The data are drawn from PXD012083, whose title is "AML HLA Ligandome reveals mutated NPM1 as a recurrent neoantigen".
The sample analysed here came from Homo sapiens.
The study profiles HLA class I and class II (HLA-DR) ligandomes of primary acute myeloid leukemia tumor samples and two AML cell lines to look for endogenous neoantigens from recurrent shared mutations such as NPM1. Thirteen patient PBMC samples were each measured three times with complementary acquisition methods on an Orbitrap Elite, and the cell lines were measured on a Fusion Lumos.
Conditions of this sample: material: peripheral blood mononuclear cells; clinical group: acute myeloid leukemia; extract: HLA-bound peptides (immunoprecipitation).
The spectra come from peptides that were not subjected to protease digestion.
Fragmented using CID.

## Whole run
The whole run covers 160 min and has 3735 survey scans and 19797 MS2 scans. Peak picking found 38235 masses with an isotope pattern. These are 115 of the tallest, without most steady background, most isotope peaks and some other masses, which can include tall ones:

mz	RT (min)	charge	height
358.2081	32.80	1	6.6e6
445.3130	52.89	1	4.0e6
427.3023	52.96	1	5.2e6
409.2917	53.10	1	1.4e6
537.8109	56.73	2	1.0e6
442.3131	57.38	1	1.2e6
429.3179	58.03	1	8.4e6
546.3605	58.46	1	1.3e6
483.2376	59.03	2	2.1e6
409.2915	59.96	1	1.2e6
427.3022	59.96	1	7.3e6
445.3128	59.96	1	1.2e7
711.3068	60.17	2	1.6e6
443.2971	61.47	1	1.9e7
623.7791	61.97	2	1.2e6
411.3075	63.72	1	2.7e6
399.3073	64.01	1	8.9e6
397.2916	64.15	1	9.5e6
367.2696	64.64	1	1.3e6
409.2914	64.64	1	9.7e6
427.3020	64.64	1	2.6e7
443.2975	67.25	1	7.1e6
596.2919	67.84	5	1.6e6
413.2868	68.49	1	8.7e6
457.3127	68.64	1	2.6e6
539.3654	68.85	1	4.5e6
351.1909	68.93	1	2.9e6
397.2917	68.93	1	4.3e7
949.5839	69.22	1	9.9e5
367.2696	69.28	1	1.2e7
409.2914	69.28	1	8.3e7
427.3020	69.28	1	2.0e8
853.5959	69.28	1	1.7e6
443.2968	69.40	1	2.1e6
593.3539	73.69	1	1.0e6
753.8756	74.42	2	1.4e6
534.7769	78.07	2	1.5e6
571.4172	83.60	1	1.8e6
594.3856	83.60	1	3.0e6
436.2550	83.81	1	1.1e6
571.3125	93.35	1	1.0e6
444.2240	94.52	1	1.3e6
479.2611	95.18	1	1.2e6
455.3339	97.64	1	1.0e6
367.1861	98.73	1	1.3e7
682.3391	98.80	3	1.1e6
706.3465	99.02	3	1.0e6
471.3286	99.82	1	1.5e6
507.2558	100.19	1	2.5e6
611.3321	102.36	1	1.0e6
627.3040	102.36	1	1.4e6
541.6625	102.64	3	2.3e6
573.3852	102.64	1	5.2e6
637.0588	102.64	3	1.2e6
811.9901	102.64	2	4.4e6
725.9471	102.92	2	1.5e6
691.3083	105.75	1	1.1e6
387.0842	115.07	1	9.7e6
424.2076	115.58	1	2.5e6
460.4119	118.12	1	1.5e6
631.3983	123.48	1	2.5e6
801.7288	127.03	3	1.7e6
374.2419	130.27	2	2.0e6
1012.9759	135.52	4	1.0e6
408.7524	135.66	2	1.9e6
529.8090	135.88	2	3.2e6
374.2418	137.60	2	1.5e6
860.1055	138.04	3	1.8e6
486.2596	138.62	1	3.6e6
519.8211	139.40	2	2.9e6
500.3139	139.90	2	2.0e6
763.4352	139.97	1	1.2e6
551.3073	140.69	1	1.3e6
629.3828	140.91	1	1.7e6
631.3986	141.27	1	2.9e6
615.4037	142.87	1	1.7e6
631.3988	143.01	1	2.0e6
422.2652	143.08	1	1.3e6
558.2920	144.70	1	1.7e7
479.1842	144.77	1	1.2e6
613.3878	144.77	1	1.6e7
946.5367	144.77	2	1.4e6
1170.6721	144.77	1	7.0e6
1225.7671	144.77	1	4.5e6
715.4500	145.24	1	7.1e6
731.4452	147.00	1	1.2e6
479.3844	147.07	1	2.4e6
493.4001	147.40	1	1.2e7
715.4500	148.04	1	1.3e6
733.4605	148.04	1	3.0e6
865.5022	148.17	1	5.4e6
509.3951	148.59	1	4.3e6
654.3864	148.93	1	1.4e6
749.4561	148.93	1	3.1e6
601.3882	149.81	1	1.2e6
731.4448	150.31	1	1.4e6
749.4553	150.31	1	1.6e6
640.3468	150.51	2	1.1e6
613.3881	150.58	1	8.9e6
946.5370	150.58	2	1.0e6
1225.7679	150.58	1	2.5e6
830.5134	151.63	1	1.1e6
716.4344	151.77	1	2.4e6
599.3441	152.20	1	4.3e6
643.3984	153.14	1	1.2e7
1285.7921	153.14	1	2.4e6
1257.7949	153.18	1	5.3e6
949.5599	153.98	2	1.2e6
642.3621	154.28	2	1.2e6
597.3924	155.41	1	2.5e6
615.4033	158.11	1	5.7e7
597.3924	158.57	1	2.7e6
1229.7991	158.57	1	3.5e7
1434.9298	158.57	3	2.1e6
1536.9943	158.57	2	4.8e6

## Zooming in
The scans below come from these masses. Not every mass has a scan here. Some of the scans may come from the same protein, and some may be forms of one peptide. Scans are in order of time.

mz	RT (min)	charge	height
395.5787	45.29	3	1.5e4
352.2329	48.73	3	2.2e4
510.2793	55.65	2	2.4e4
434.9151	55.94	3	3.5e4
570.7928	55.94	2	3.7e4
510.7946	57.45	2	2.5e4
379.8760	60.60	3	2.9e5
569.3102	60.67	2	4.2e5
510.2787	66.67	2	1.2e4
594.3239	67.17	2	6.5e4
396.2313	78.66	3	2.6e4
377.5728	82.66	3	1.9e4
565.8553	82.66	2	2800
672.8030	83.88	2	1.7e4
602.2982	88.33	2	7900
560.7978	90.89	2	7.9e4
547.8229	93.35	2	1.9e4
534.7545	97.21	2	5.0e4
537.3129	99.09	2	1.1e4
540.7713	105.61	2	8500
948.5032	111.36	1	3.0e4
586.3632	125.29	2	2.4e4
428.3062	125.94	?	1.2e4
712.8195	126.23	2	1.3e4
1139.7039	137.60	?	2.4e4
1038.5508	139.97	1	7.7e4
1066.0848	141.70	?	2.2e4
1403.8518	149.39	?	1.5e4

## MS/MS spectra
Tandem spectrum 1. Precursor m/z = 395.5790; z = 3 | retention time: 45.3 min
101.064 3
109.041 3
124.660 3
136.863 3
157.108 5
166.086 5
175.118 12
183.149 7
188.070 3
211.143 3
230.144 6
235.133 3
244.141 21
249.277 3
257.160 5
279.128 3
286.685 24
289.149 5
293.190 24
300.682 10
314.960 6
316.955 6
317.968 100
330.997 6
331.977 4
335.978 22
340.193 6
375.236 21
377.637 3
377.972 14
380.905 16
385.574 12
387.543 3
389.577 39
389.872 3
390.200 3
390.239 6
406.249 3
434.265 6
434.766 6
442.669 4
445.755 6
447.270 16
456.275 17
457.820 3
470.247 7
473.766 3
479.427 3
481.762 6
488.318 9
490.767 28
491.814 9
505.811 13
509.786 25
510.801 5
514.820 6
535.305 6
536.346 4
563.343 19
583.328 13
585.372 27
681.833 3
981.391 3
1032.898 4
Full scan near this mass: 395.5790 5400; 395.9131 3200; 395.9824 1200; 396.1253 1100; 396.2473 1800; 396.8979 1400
Sequence: RRSSIPITVR, 99%
Source protein: DNA replication licensing factor MCM5 (MCM5, P33992)
Assignments: b2++ at 157.108 | y1 at 175.118 | b4-H2O++ at 235.133 | b4++ at 244.141 | y2-NH3 at 257.160 | y5++ at 293.190 | b5++ at 300.682 | y3 at 375.236 | precursor-H2O+++ at 389.577 | b8-H2O++ at 447.270 | b8++ at 456.275 | b4-NH3 at 470.247 | y4 at 488.318 | b9++ at 505.811 | y9++ at 514.820 | b5-NH3 at 583.328 | y5 at 585.372

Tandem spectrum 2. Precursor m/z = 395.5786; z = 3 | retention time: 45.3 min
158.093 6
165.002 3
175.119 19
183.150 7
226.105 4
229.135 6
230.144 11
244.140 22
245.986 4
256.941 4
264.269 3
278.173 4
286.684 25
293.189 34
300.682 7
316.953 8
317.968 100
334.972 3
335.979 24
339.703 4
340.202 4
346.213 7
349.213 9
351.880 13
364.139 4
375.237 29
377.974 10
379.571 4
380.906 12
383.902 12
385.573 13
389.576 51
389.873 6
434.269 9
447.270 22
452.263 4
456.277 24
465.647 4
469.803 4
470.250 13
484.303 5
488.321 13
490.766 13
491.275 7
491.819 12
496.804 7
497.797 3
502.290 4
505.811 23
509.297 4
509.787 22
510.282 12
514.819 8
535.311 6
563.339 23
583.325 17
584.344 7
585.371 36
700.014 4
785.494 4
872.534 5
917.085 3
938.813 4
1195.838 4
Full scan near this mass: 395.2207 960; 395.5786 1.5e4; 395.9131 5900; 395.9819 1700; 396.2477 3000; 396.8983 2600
Same precursor as scan 1 and at about the same time. Shared peaks include scan 1's b8++, b9++, y1, y3, y4, y5, y5++ and y9++.
Sequence: RRSSIPITVR, 99%
Source protein: DNA replication licensing factor MCM5 (MCM5, P33992)
Assignments: y1-NH3 at 158.093 | y1 at 175.119 | b4++ at 244.140 | y5++ at 293.189 | b5++ at 300.682 | b6-H2O++ at 340.202 | b6++ at 349.213 | y3 at 375.237 | precursor-H2O+++ at 389.576 | b8-H2O++ at 447.270 | b8++ at 456.277 | b4-NH3 at 470.250 | y4 at 488.321 | b9-H2O++ at 496.804 | b9++ at 505.811 | y9++ at 514.819 | b5-NH3 at 583.325 | y5 at 585.371 | y7 at 785.494 | y8 at 872.534

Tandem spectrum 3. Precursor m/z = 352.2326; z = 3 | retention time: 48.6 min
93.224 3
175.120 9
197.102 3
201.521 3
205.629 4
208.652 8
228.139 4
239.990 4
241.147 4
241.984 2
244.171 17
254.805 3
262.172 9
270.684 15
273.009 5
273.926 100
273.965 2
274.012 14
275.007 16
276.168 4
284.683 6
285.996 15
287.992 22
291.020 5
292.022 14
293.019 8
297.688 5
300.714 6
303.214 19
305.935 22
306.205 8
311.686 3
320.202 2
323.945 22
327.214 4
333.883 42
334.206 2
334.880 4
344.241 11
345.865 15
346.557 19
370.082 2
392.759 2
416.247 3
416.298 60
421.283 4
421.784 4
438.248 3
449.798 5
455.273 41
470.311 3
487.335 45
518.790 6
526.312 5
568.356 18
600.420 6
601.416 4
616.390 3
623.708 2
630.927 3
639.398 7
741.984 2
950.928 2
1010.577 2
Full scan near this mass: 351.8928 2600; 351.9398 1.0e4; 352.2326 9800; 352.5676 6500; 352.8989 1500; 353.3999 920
Sequence: GRIQIALKR, 99%
Source protein: Bridge-like lipid transfer protein family member 3A (BLTP3A, Q6BDS2)
Assignments: y1 at 175.120 | b2-NH3 at 197.102 | y3++ at 208.652 | b4++ at 228.139 | y4++ at 244.171 | b5-NH3++ at 276.168 | b5++ at 284.683 | y5++ at 300.714 | y2 at 303.214 | b6-NH3++ at 311.686 | b6++ at 320.202 | b3 at 327.214 | precursor-NH3+++ at 346.557 | y3 at 416.298 | y7++ at 421.283 | y7++ 13C at 421.784 | b4-NH3 at 438.248 | b4 at 455.273 | y4-NH3 at 470.311 | y4 at 487.335 | b5 at 568.356 | y5 at 600.420 | b6 at 639.398

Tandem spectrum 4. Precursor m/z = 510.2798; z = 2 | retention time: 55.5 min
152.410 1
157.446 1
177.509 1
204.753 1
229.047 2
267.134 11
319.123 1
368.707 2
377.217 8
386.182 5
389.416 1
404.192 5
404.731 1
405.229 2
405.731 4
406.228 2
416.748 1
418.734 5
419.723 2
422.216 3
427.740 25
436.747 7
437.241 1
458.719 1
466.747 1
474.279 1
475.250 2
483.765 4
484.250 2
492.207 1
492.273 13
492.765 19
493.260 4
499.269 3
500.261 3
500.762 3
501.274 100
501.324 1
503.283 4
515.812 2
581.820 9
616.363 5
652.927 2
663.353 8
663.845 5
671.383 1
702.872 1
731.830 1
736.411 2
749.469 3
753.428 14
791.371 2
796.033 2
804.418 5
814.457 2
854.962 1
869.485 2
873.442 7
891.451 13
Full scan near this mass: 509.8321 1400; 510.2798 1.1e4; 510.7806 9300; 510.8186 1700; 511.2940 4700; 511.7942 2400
Sequence: KSSTVLHTF, 99%
Source protein: Lysine-specific demethylase 3A (KDM3A, Q9Y4C1)
Assignments: y2 at 267.134 | b7-NH3++ at 368.707 | b7++ at 377.217 | y3-H2O at 386.182 | y3 at 404.192 | b8-H2O++ at 418.734 | b8++ at 427.740 | y4-H2O at 499.269 | precursor-H2O++ at 501.274 | b5 at 503.283 | b6 at 616.363 | b7-NH3 at 736.411 | b7 at 753.428 | y7 at 804.418 | y8-H2O at 873.442 | y8 at 891.451

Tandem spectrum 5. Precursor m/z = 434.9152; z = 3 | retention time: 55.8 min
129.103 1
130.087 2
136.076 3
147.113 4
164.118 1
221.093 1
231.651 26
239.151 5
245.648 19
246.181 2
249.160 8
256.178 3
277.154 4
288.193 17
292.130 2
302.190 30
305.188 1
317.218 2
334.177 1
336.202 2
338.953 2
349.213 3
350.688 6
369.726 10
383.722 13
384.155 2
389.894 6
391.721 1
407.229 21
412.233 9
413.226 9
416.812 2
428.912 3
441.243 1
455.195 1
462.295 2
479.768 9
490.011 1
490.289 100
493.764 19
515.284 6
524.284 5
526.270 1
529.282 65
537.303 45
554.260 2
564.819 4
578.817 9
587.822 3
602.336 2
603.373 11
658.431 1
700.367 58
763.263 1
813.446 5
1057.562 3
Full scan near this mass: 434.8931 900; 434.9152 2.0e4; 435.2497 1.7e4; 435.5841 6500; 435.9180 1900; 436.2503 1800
Sequence: VRPHIYGYAVK, 99%
Source protein: Thiol S-methyltransferase TMT1A (TMT1A, Q9H8H3)
Assignments: y1-H2O at 129.103 | y1-NH3 at 130.087 | Y immonium at 136.076 | y1 at 147.113 | internal YG at 221.093 | b2-NH3 at 239.151 | b4++ at 245.648 | y2 at 246.181 | internal IY-CO at 249.160 | b2 at 256.178 | internal IY at 277.154 | internal GYA at 292.130 | b5++ at 302.190 | y3 at 317.218 | internal IYG at 334.177 | b3-NH3 at 336.202 | y6++ at 350.688 | b6++ at 383.722 | internal YGY at 384.155 | y7++ at 407.229 | b7++ at 412.233 | precursor-H2O+++ at 428.912 | internal YGYA at 455.195 | a4 at 462.295 | b4 at 490.289 | b8++ at 493.764 | y9++ at 524.284 | b9++ at 529.282 | y5 at 537.303 | b10++ at 578.817 | y10++ at 602.336 | b5 at 603.373 | y6 at 700.367 | y7 at 813.446 | b9 at 1057.562

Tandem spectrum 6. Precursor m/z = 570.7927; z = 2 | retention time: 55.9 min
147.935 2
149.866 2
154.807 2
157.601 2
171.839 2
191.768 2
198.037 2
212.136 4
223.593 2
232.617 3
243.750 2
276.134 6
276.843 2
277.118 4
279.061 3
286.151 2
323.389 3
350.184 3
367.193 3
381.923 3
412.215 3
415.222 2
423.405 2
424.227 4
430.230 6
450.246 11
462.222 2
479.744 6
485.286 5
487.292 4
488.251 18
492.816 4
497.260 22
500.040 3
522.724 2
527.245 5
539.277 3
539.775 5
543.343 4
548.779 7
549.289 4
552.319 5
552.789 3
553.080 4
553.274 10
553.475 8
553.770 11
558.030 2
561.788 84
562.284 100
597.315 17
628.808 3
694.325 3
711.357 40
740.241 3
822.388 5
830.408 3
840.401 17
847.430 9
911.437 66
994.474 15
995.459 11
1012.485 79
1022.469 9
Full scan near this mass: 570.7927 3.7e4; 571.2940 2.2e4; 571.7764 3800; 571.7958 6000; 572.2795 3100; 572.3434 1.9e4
Sequence: KTAENFRQF, 99%
Source protein: Peptidyl-prolyl cis-trans isomerase H (PPIH, O43447)
Assignments: b2-H2O at 212.136 | y2-H2O at 276.134 | y2-NH3 at 277.118 | b4-H2O at 412.215 | b7-H2O++ at 415.222 | b7++ at 424.227 | b4 at 430.230 | y3 at 450.246 | b8-NH3++ at 479.744 | b8++ at 488.251 | b5-NH3 at 527.245 | precursor-H2O++ at 561.788 | precursor-NH3++ at 562.284 | y4 at 597.315 | y5-NH3 at 694.325 | y5 at 711.357 | y6-H2O at 822.388 | b7-NH3 at 830.408 | y6 at 840.401 | y7 at 911.437 | y8-H2O at 994.474 | y8-NH3 at 995.459 | y8 at 1012.485

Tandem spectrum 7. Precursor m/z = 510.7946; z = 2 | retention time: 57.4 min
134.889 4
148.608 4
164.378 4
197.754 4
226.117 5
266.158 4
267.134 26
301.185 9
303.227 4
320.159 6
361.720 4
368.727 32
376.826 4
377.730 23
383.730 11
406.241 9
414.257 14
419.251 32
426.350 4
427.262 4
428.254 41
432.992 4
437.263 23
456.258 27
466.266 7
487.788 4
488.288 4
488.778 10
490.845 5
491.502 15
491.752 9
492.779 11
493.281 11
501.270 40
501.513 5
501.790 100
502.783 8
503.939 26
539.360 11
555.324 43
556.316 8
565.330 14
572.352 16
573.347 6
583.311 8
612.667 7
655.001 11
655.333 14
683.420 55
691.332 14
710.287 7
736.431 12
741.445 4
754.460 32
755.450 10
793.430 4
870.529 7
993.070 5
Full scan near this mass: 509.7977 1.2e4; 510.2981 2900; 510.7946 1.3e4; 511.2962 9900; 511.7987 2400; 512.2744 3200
Sequence: ARVEVKATF, 99%
Source protein: Putative ATP-dependent DNA helicase DDX12 (DDX12P, Q92771)
Assignments: y2 at 267.134 | internal KAT at 301.185 | y3-H2O at 320.159 | b7-H2O++ at 368.727 | b7++ at 377.730 | b8-H2O++ at 419.251 | b8++ at 428.254 | b4 at 456.258 | y4 at 466.266 | precursor-H2O++ at 501.790 | b5 at 555.324 | y5 at 565.330 | b6 at 683.420 | b7 at 754.460 | y7 at 793.430

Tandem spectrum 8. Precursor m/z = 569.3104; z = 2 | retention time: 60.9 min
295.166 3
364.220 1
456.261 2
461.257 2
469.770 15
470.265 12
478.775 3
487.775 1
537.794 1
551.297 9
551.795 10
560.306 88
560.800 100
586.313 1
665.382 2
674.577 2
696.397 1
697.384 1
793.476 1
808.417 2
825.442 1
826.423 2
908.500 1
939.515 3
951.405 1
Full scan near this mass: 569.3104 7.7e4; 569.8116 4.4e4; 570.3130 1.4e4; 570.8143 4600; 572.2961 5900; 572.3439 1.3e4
Sequence: QTDKLKELY, 99%
Source protein: Signal recognition particle subunit SRP72 (SRP72, O76094)
Assignments: y2 at 295.166 | b8-H2O++ at 469.770 | b8-NH3++ at 470.265 | b8++ at 478.775 | precursor-H2O++ at 560.306 | precursor-NH3++ at 560.800 | b5 at 586.313 | y5 at 665.382 | b6-H2O at 696.397 | b6-NH3 at 697.384 | y6 at 793.476 | b7-H2O at 825.442 | b7-NH3 at 826.423 | y7 at 908.500 | b8-NH3 at 939.515

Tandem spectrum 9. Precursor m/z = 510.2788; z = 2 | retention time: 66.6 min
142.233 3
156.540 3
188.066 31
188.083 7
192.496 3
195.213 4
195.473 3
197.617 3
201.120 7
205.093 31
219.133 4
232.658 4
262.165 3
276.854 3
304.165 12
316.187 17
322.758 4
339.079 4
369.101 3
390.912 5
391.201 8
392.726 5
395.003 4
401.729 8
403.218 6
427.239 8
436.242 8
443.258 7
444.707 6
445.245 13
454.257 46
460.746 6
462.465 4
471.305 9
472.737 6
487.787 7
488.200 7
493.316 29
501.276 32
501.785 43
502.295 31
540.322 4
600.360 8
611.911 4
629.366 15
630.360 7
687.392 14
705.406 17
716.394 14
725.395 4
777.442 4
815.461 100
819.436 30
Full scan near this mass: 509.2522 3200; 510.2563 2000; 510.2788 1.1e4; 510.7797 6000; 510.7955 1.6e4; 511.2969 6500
Sequence: VTNKSVSVW, 99%
Source protein: Queuine tRNA-ribosyltransferase accessory subunit 2 (QTRT2, Q9H974)
Assignments: b2 at 201.120 | y1 at 205.093 | y2 at 304.165 | y3 at 391.201 | b4 at 443.258 | y8++ at 460.746 | precursor-H2O++ at 501.276 | b6 at 629.366 | y6-H2O at 687.392 | y6 at 705.406 | b7 at 716.394 | b8 at 815.461 | y7 at 819.436

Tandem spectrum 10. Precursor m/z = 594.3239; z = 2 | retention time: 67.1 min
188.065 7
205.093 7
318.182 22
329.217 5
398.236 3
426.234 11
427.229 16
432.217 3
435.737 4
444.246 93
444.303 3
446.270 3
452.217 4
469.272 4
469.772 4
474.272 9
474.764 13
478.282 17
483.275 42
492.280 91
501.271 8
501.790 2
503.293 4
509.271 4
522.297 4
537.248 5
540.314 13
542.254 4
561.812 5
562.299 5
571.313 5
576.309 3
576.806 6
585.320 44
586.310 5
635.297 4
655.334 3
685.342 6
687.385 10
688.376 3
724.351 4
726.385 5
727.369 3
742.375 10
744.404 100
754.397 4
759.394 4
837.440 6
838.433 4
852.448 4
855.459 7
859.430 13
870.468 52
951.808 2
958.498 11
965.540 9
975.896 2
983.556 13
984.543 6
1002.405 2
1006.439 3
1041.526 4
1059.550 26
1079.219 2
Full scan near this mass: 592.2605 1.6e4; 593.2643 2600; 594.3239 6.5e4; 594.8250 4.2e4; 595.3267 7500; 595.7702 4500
Sequence: KTVDGPSGKLW, 99%
Source protein: Glyceraldehyde-3-phosphate dehydrogenase (GAPDH, P04406)
Assignments: y2 at 318.182 | b3 at 329.217 | b4-H2O at 426.234 | b9-NH3++ at 427.229 | b9++ at 435.737 | b4 at 444.246 | y3 at 446.270 | b10-H2O++ at 483.275 | b10++ at 492.280 | b5 at 501.271 | y4 at 503.293 | precursor-H2O++ at 585.320 | b7 at 685.342 | y6 at 687.385 | y7-H2O at 726.385 | y7-NH3 at 727.369 | b8 at 742.375 | y7 at 744.404 | b9-H2O at 852.448 | y8 at 859.430 | b9 at 870.468 | y9 at 958.498 | b10-H2O at 965.540 | b10 at 983.556 | y10-H2O at 1041.526 | y10 at 1059.550

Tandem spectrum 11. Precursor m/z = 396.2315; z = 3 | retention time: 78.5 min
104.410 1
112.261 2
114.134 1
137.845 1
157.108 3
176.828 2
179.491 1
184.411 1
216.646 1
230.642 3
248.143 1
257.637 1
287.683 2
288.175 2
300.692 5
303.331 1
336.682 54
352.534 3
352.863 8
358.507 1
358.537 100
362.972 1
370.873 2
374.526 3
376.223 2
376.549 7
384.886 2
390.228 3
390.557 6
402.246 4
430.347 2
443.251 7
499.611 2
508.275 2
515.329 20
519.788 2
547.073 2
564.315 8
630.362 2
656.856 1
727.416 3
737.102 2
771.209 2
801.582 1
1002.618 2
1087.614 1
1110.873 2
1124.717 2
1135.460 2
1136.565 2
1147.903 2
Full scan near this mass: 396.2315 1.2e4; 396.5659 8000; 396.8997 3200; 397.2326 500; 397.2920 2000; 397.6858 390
Sequence: RRFPDLNRL, 99%
Source protein: DNA mismatch repair protein Msh2 (MSH2, P43246)
Assignments: b2++ at 157.108 | b3++ at 230.642 | b5++ at 336.682 | precursor-H2O+++ at 390.228 | precursor-NH3+++ at 390.557 | y3 at 402.246 | b3-NH3 at 443.251 | y4 at 515.329 | b8-NH3++ at 519.788 | y5 at 630.362 | y6 at 727.416

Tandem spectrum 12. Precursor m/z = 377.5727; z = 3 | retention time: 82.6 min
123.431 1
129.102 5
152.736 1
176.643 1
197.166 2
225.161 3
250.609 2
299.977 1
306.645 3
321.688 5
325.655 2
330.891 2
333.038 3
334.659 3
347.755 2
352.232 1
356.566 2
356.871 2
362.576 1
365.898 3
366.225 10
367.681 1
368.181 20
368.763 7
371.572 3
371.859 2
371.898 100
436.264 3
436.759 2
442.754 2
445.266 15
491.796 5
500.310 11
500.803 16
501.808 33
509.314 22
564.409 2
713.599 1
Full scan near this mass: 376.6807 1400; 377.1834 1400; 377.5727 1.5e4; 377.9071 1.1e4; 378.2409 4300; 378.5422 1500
Sequence: KLWSRSLKL, 99%
Source protein: Disco-interacting protein 2 homolog A (DIP2A, Q14689) (or a close relative)
Assignments: b2-NH3 at 225.161 | y6++ at 352.232 | precursor-H2O+++ at 371.572 | precursor-NH3+++ at 371.898 | b7++ at 436.264 | y7-NH3++ at 436.759 | y7++ at 445.266 | b8-NH3++ at 491.796 | b8++ at 500.310 | y8++ at 501.808

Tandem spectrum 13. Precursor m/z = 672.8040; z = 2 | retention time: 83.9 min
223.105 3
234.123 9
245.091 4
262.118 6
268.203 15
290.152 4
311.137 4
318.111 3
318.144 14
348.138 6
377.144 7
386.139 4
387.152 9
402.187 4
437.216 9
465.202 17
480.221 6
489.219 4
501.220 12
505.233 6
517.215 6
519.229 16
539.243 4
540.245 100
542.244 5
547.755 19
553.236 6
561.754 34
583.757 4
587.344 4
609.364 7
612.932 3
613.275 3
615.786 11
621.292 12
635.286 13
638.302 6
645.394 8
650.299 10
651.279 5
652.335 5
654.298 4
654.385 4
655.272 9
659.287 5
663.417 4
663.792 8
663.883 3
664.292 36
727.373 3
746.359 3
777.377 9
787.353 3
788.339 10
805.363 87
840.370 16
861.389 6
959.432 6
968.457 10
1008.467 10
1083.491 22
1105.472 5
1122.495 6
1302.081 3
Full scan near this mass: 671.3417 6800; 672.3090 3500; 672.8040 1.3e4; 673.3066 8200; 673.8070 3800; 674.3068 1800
Sequence: NFDKYHPGYFG, 99%
Source protein: Large ribosomal subunit protein uL15 (RPL27A, P46776)
Assignments: y2 at 223.105 | a2 at 234.123 | b2-NH3 at 245.091 | b2 at 262.118 | internal YF at 311.137 | internal PGY at 318.144 | b3 at 377.144 | b8++ at 480.221 | b4 at 505.233 | y5 at 540.245 | y9++ at 542.244 | b9-NH3++ at 553.236 | b9++ at 561.754 | y10++ at 615.786 | b10++ at 635.286 | b5-H2O at 650.299 | b5-NH3 at 651.279 | precursor-H2O++ at 663.792 | precursor-NH3++ at 664.292 | b6-H2O at 787.353 | b6-NH3 at 788.339 | b6 at 805.363 | y7 at 840.370 | b8 at 959.432 | y8 at 968.457 | y9 at 1083.491 | b9-NH3 at 1105.472 | b9 at 1122.495

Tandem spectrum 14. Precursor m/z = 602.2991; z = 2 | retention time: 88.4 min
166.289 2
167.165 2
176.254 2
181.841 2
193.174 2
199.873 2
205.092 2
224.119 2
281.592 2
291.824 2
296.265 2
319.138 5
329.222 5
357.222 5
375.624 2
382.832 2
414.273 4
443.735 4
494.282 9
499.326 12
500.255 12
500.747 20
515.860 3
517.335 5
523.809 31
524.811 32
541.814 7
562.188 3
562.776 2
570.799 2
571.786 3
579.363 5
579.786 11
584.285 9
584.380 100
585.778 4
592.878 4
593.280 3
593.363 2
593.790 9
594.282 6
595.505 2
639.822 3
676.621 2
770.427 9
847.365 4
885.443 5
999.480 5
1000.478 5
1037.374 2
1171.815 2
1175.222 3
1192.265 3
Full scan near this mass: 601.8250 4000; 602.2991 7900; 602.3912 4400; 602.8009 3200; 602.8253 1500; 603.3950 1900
Sequence: RTVHLYDNW, 90%
Source protein: Very long chain fatty acid elongase 7 (ELOVL7, A1L3X0)
Assignments: y1 at 205.092 | y2 at 319.138 | a3 at 329.222 | b3 at 357.222 | b4 at 494.282 | b8++ at 500.255 | precursor-H2O++ at 593.280 | precursor-NH3++ at 593.790 | b6 at 770.427 | y6 at 847.365 | b7 at 885.443 | b8 at 999.480 | b8 13C at 1000.478

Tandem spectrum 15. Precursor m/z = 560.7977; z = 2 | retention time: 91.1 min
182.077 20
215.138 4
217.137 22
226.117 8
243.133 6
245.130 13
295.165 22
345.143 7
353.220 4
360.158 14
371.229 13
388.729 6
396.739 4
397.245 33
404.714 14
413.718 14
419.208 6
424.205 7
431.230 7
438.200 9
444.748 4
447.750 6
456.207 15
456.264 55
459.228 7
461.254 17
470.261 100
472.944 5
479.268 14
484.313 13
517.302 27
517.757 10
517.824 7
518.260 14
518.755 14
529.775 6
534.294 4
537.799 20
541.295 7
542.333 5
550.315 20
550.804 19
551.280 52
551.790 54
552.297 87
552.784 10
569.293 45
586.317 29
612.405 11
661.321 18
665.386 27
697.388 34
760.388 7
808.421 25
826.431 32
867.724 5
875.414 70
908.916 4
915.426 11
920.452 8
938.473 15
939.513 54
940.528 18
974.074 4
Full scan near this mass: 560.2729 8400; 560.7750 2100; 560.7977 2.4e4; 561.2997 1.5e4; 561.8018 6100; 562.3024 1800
Against scan 8, the neutral mass is about 17.03 Da lighter. The peaks in common include that scan's y2 and y5. Moved by the same mass, divided by the ion's charge: scan 8's b5 to 569.293, b8++ to 470.261.
Sequence: (-17.03)-QTDKLKELY, 99%
Source protein: Signal recognition particle subunit SRP72 (SRP72, O76094)
Assignments: internal EL-CO at 215.138 | internal EL at 243.133 | y2 at 295.165 | internal LKE-H2O at 353.220 | internal LKE at 371.229 | y6-NH3++ at 388.729 | y6++ at 397.245 | b7-H2O++ at 404.714 | b7++ at 413.718 | y3 at 424.205 | b4-H2O at 438.200 | b4 at 456.207 | b8-H2O++ at 461.254 | b8++ at 470.261 | internal LKEL at 484.313 | y4-H2O at 534.294 | a5 at 541.295 | b5-H2O at 551.280 | precursor-H2O++ at 551.790 | y4 at 552.297 | b5 at 569.293 | y5 at 665.386 | b6 at 697.388 | b7-H2O at 808.421 | b7 at 826.431 | b8 at 939.513

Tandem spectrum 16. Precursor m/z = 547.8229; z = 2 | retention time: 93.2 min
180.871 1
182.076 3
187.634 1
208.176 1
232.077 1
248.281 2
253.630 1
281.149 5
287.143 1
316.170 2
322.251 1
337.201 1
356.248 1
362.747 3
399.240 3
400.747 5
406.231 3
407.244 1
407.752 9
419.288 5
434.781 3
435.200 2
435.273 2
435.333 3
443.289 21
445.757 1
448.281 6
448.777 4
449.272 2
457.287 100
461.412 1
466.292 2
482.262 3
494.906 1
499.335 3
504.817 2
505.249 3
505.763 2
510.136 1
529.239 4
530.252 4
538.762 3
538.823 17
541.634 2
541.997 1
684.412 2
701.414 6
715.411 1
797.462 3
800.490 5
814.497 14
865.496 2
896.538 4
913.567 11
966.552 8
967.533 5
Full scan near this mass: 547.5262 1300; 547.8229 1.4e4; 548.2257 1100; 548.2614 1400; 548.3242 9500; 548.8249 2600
Sequence: KTLRAMLVY, 99%
Source protein: Mitogen-activated protein kinase kinase kinase 1 (MAP3K1, Q13233)
Assignments: y2 at 281.149 | internal AML at 316.170 | b7-NH3++ at 399.240 | b7++ at 407.752 | b8-H2O++ at 448.281 | b8-NH3++ at 448.777 | b8++ at 457.287 | b4 at 499.335 | precursor-H2O++ at 538.823 | b6 at 701.414 | b7 at 814.497 | y7 at 865.496 | b8-NH3 at 896.538 | b8 at 913.567 | y8 at 966.552

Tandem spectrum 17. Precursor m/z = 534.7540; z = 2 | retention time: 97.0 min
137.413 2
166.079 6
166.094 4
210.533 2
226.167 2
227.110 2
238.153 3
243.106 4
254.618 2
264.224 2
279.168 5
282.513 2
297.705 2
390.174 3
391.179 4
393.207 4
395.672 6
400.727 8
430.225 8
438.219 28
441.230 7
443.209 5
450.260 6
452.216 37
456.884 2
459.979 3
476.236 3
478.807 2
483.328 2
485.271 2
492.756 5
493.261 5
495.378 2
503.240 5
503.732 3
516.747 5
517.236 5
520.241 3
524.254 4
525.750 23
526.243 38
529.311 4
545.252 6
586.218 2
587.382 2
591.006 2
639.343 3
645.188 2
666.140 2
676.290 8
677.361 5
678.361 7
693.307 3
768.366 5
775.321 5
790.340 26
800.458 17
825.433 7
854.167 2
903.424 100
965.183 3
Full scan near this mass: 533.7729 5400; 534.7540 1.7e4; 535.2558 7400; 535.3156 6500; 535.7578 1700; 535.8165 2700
Sequence: KTAEDMNLF, 99%
Source protein: Acyl-CoA 6-desaturase (FADS2, O95864)
Assignments: y2 at 279.168 | y3 at 393.207 | b7++ at 395.672 | b4 at 430.225 | b8-H2O++ at 443.209 | b8++ at 452.216 | y4 at 524.254 | precursor-H2O++ at 525.750 | precursor-NH3++ at 526.243 | b5 at 545.252 | b6 at 676.290 | b7 at 790.340 | b8 at 903.424

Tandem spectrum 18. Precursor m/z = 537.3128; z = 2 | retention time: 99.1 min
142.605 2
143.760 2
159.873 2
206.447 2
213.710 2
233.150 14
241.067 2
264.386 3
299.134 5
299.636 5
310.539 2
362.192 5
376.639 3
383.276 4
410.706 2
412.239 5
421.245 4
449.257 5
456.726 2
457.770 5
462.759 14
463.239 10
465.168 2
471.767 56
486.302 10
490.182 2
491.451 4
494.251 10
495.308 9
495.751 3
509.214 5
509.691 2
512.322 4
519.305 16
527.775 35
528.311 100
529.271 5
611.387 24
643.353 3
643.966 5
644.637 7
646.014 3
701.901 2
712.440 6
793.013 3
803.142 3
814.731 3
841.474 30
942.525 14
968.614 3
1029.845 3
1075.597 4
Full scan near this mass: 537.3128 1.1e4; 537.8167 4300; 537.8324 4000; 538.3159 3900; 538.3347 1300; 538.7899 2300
Sequence: RLIEVTETI, 99%
Source protein: Protein canopy homolog 3 (CNPY3, Q9BT09)
Assignments: y2 at 233.150 | y3 at 362.192 | b3 at 383.276 | b7-H2O++ at 412.239 | b7++ at 421.245 | b8-H2O++ at 462.759 | y4 at 463.239 | b8++ at 471.767 | b4 at 512.322 | precursor-H2O++ at 528.311 | b5 at 611.387 | b6 at 712.440 | b7 at 841.474 | b8 at 942.525

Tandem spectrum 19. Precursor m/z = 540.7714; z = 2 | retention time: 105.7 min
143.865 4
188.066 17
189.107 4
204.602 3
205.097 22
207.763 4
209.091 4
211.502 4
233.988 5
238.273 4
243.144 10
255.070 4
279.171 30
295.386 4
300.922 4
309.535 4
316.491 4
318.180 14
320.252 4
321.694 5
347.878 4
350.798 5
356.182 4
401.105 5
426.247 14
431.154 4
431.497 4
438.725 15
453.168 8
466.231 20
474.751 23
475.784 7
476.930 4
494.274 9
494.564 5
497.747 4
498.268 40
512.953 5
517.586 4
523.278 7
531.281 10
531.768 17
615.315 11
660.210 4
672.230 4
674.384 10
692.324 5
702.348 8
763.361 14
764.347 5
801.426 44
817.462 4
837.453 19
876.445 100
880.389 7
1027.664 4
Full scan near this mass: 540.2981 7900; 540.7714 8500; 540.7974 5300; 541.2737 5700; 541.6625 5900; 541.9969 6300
Sequence: KSYSPEALW, 99%
Source protein: Spatacsin (SPG11, Q96JI7)
Assignments: y1 at 205.097 | y2 at 318.180 | b8++ at 438.725 | b4 at 466.231 | precursor-H2O++ at 531.768 | y5 at 615.315 | b6 at 692.324 | y6 at 702.348 | b7 at 763.361 | b8 at 876.445

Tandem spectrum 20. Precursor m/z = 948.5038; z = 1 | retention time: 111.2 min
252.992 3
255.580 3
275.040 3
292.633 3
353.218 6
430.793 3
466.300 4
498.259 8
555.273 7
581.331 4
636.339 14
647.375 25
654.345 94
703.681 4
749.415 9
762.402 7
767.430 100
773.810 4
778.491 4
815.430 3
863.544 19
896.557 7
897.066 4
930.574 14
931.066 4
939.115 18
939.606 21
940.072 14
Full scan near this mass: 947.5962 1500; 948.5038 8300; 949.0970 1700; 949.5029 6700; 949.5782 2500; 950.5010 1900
Sequence: VSDPVGVLY, 99%
Source protein: JNK1/MAPK8-associated membrane protein (JKAMP, Q9P055)
Assignments: internal PVGV at 353.218 | internal PVGVL at 466.300 | b5 at 498.259 | b6 at 555.273 | b7-H2O at 636.339 | y6 at 647.375 | b7 at 654.345 | b8-H2O at 749.415 | y7 at 762.402 | b8 at 767.430

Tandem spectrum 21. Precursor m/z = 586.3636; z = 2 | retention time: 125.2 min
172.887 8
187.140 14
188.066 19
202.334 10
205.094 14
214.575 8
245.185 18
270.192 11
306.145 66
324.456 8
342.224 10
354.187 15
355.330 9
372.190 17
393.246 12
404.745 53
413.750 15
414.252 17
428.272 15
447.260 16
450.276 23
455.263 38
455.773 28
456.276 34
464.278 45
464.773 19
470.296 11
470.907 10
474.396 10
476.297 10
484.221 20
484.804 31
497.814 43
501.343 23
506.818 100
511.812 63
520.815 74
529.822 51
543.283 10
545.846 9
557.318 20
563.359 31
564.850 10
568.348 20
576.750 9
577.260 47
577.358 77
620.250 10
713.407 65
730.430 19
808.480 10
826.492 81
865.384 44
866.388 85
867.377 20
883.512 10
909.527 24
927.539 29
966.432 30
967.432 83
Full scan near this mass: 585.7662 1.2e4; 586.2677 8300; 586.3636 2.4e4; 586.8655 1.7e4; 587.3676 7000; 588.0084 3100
Sequence: RLWEKLTLL, 98%
Source protein: Mitochondrial translation release factor in rescue (MTRFR, Q9H3J6)
Assignments: y2 at 245.185 | b2 at 270.192 | b6-H2O++ at 404.745 | b6++ at 413.750 | a3 at 428.272 | b3 at 456.276 | b7++ at 464.278 | b8-H2O++ at 511.812 | b8++ at 520.815 | precursor-H2O++ at 577.358 | b5 at 713.407 | b6-H2O at 808.480 | b6 at 826.492 | b7-H2O at 909.527 | b7 at 927.539

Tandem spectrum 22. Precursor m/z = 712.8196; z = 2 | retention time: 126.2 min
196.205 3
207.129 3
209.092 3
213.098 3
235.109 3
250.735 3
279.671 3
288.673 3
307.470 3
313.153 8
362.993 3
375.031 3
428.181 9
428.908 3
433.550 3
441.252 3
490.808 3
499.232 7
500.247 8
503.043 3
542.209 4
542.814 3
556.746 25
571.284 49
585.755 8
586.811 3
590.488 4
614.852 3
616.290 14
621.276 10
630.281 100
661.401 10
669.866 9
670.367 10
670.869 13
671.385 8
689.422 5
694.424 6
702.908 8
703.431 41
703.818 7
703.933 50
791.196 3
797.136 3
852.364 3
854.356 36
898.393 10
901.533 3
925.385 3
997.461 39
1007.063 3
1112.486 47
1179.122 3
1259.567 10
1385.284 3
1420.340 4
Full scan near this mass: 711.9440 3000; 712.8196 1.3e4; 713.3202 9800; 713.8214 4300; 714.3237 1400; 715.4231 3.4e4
Sequence: RDLDAPDDVDFF, 99%
Source protein: Serrate RNA effector molecule homolog (SRRT, Q9BXP5)
Assignments: y2 at 313.153 | y3 at 428.181 | b9++ at 499.232 | b4 at 500.247 | internal PDDVD at 542.209 | b10++ at 556.746 | b5 at 571.284 | b11-H2O++ at 621.276 | b11++ at 630.281 | precursor-H2O++ at 703.818 | y7 at 854.356 | b8 at 898.393 | b9 at 997.461 | b10 at 1112.486

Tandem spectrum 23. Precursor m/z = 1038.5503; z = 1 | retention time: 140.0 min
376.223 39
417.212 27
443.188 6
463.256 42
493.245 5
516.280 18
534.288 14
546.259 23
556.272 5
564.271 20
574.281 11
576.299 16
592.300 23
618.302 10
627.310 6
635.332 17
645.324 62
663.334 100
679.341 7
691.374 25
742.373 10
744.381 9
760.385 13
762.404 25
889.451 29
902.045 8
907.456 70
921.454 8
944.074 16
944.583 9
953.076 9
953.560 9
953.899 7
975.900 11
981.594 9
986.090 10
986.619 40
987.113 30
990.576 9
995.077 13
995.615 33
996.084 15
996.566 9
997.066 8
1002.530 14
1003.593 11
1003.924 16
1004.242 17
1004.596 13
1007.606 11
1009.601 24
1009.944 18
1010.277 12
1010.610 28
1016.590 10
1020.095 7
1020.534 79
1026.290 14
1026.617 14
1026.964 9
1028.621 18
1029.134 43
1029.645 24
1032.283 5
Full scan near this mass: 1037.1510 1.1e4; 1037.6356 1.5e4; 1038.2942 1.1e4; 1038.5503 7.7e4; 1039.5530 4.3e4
Sequence: YLAVESPFL, 99%
Source protein: Carnitine O-palmitoyltransferase 1, liver isoform (CPT1A, P50416)
Assignments: y3 at 376.223 | y4 at 463.256 | y5-H2O at 574.281 | b5 at 576.299 | y5 at 592.300 | b6-H2O at 645.324 | b6 at 663.334 | y6 at 691.374 | b7-H2O at 742.373 | y7-H2O at 744.381 | b7 at 760.385 | y7 at 762.404 | b8-H2O at 889.451 | b8 at 907.456 | precursor-H2O at 1020.534

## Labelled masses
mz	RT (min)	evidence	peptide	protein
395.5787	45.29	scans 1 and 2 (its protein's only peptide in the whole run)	RRSSIPITVR	MCM5 (rests on one peptide)
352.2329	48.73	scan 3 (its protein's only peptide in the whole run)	GRIQIALKR	BLTP3A (rests on one peptide)
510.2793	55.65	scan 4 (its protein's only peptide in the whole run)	KSSTVLHTF	KDM3A (rests on one peptide)
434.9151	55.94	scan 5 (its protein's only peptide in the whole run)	VRPHIYGYAVK	TMT1A (rests on one peptide)
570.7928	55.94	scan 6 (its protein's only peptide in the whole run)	KTAENFRQF	PPIH (rests on one peptide)
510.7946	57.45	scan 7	ARVEVKATF	DDX12P
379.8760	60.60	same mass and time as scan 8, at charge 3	QTDKLKELY	SRP72
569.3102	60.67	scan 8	QTDKLKELY	SRP72
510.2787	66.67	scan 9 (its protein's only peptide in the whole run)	VTNKSVSVW	QTRT2 (rests on one peptide)
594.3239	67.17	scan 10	KTVDGPSGKLW	GAPDH
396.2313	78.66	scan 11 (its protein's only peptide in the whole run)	RRFPDLNRL	MSH2 (rests on one peptide)
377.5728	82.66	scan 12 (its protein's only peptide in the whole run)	KLWSRSLKL	DIP2A (or a close relative) (rests on one peptide)
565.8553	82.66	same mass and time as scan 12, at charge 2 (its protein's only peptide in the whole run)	KLWSRSLKL	DIP2A (or a close relative) (rests on one peptide)
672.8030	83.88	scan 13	NFDKYHPGYFG	RPL27A
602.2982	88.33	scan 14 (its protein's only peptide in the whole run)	RTVHLYDNW	ELOVL7 (rests on one peptide)
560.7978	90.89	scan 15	(-17.03)-QTDKLKELY	SRP72
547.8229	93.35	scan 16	KTLRAMLVY	MAP3K1
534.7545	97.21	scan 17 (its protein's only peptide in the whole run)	KTAEDMNLF	FADS2 (rests on one peptide)
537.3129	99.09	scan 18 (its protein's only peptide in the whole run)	RLIEVTETI	CNPY3 (rests on one peptide)
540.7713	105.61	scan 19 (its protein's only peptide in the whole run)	KSYSPEALW	SPG11 (rests on one peptide)
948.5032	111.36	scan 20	VSDPVGVLY	JKAMP
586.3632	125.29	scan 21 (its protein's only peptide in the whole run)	RLWEKLTLL	MTRFR (rests on one peptide)
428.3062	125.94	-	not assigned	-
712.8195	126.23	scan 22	RDLDAPDDVDFF	SRRT
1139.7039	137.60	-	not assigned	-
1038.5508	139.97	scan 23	YLAVESPFL	CPT1A
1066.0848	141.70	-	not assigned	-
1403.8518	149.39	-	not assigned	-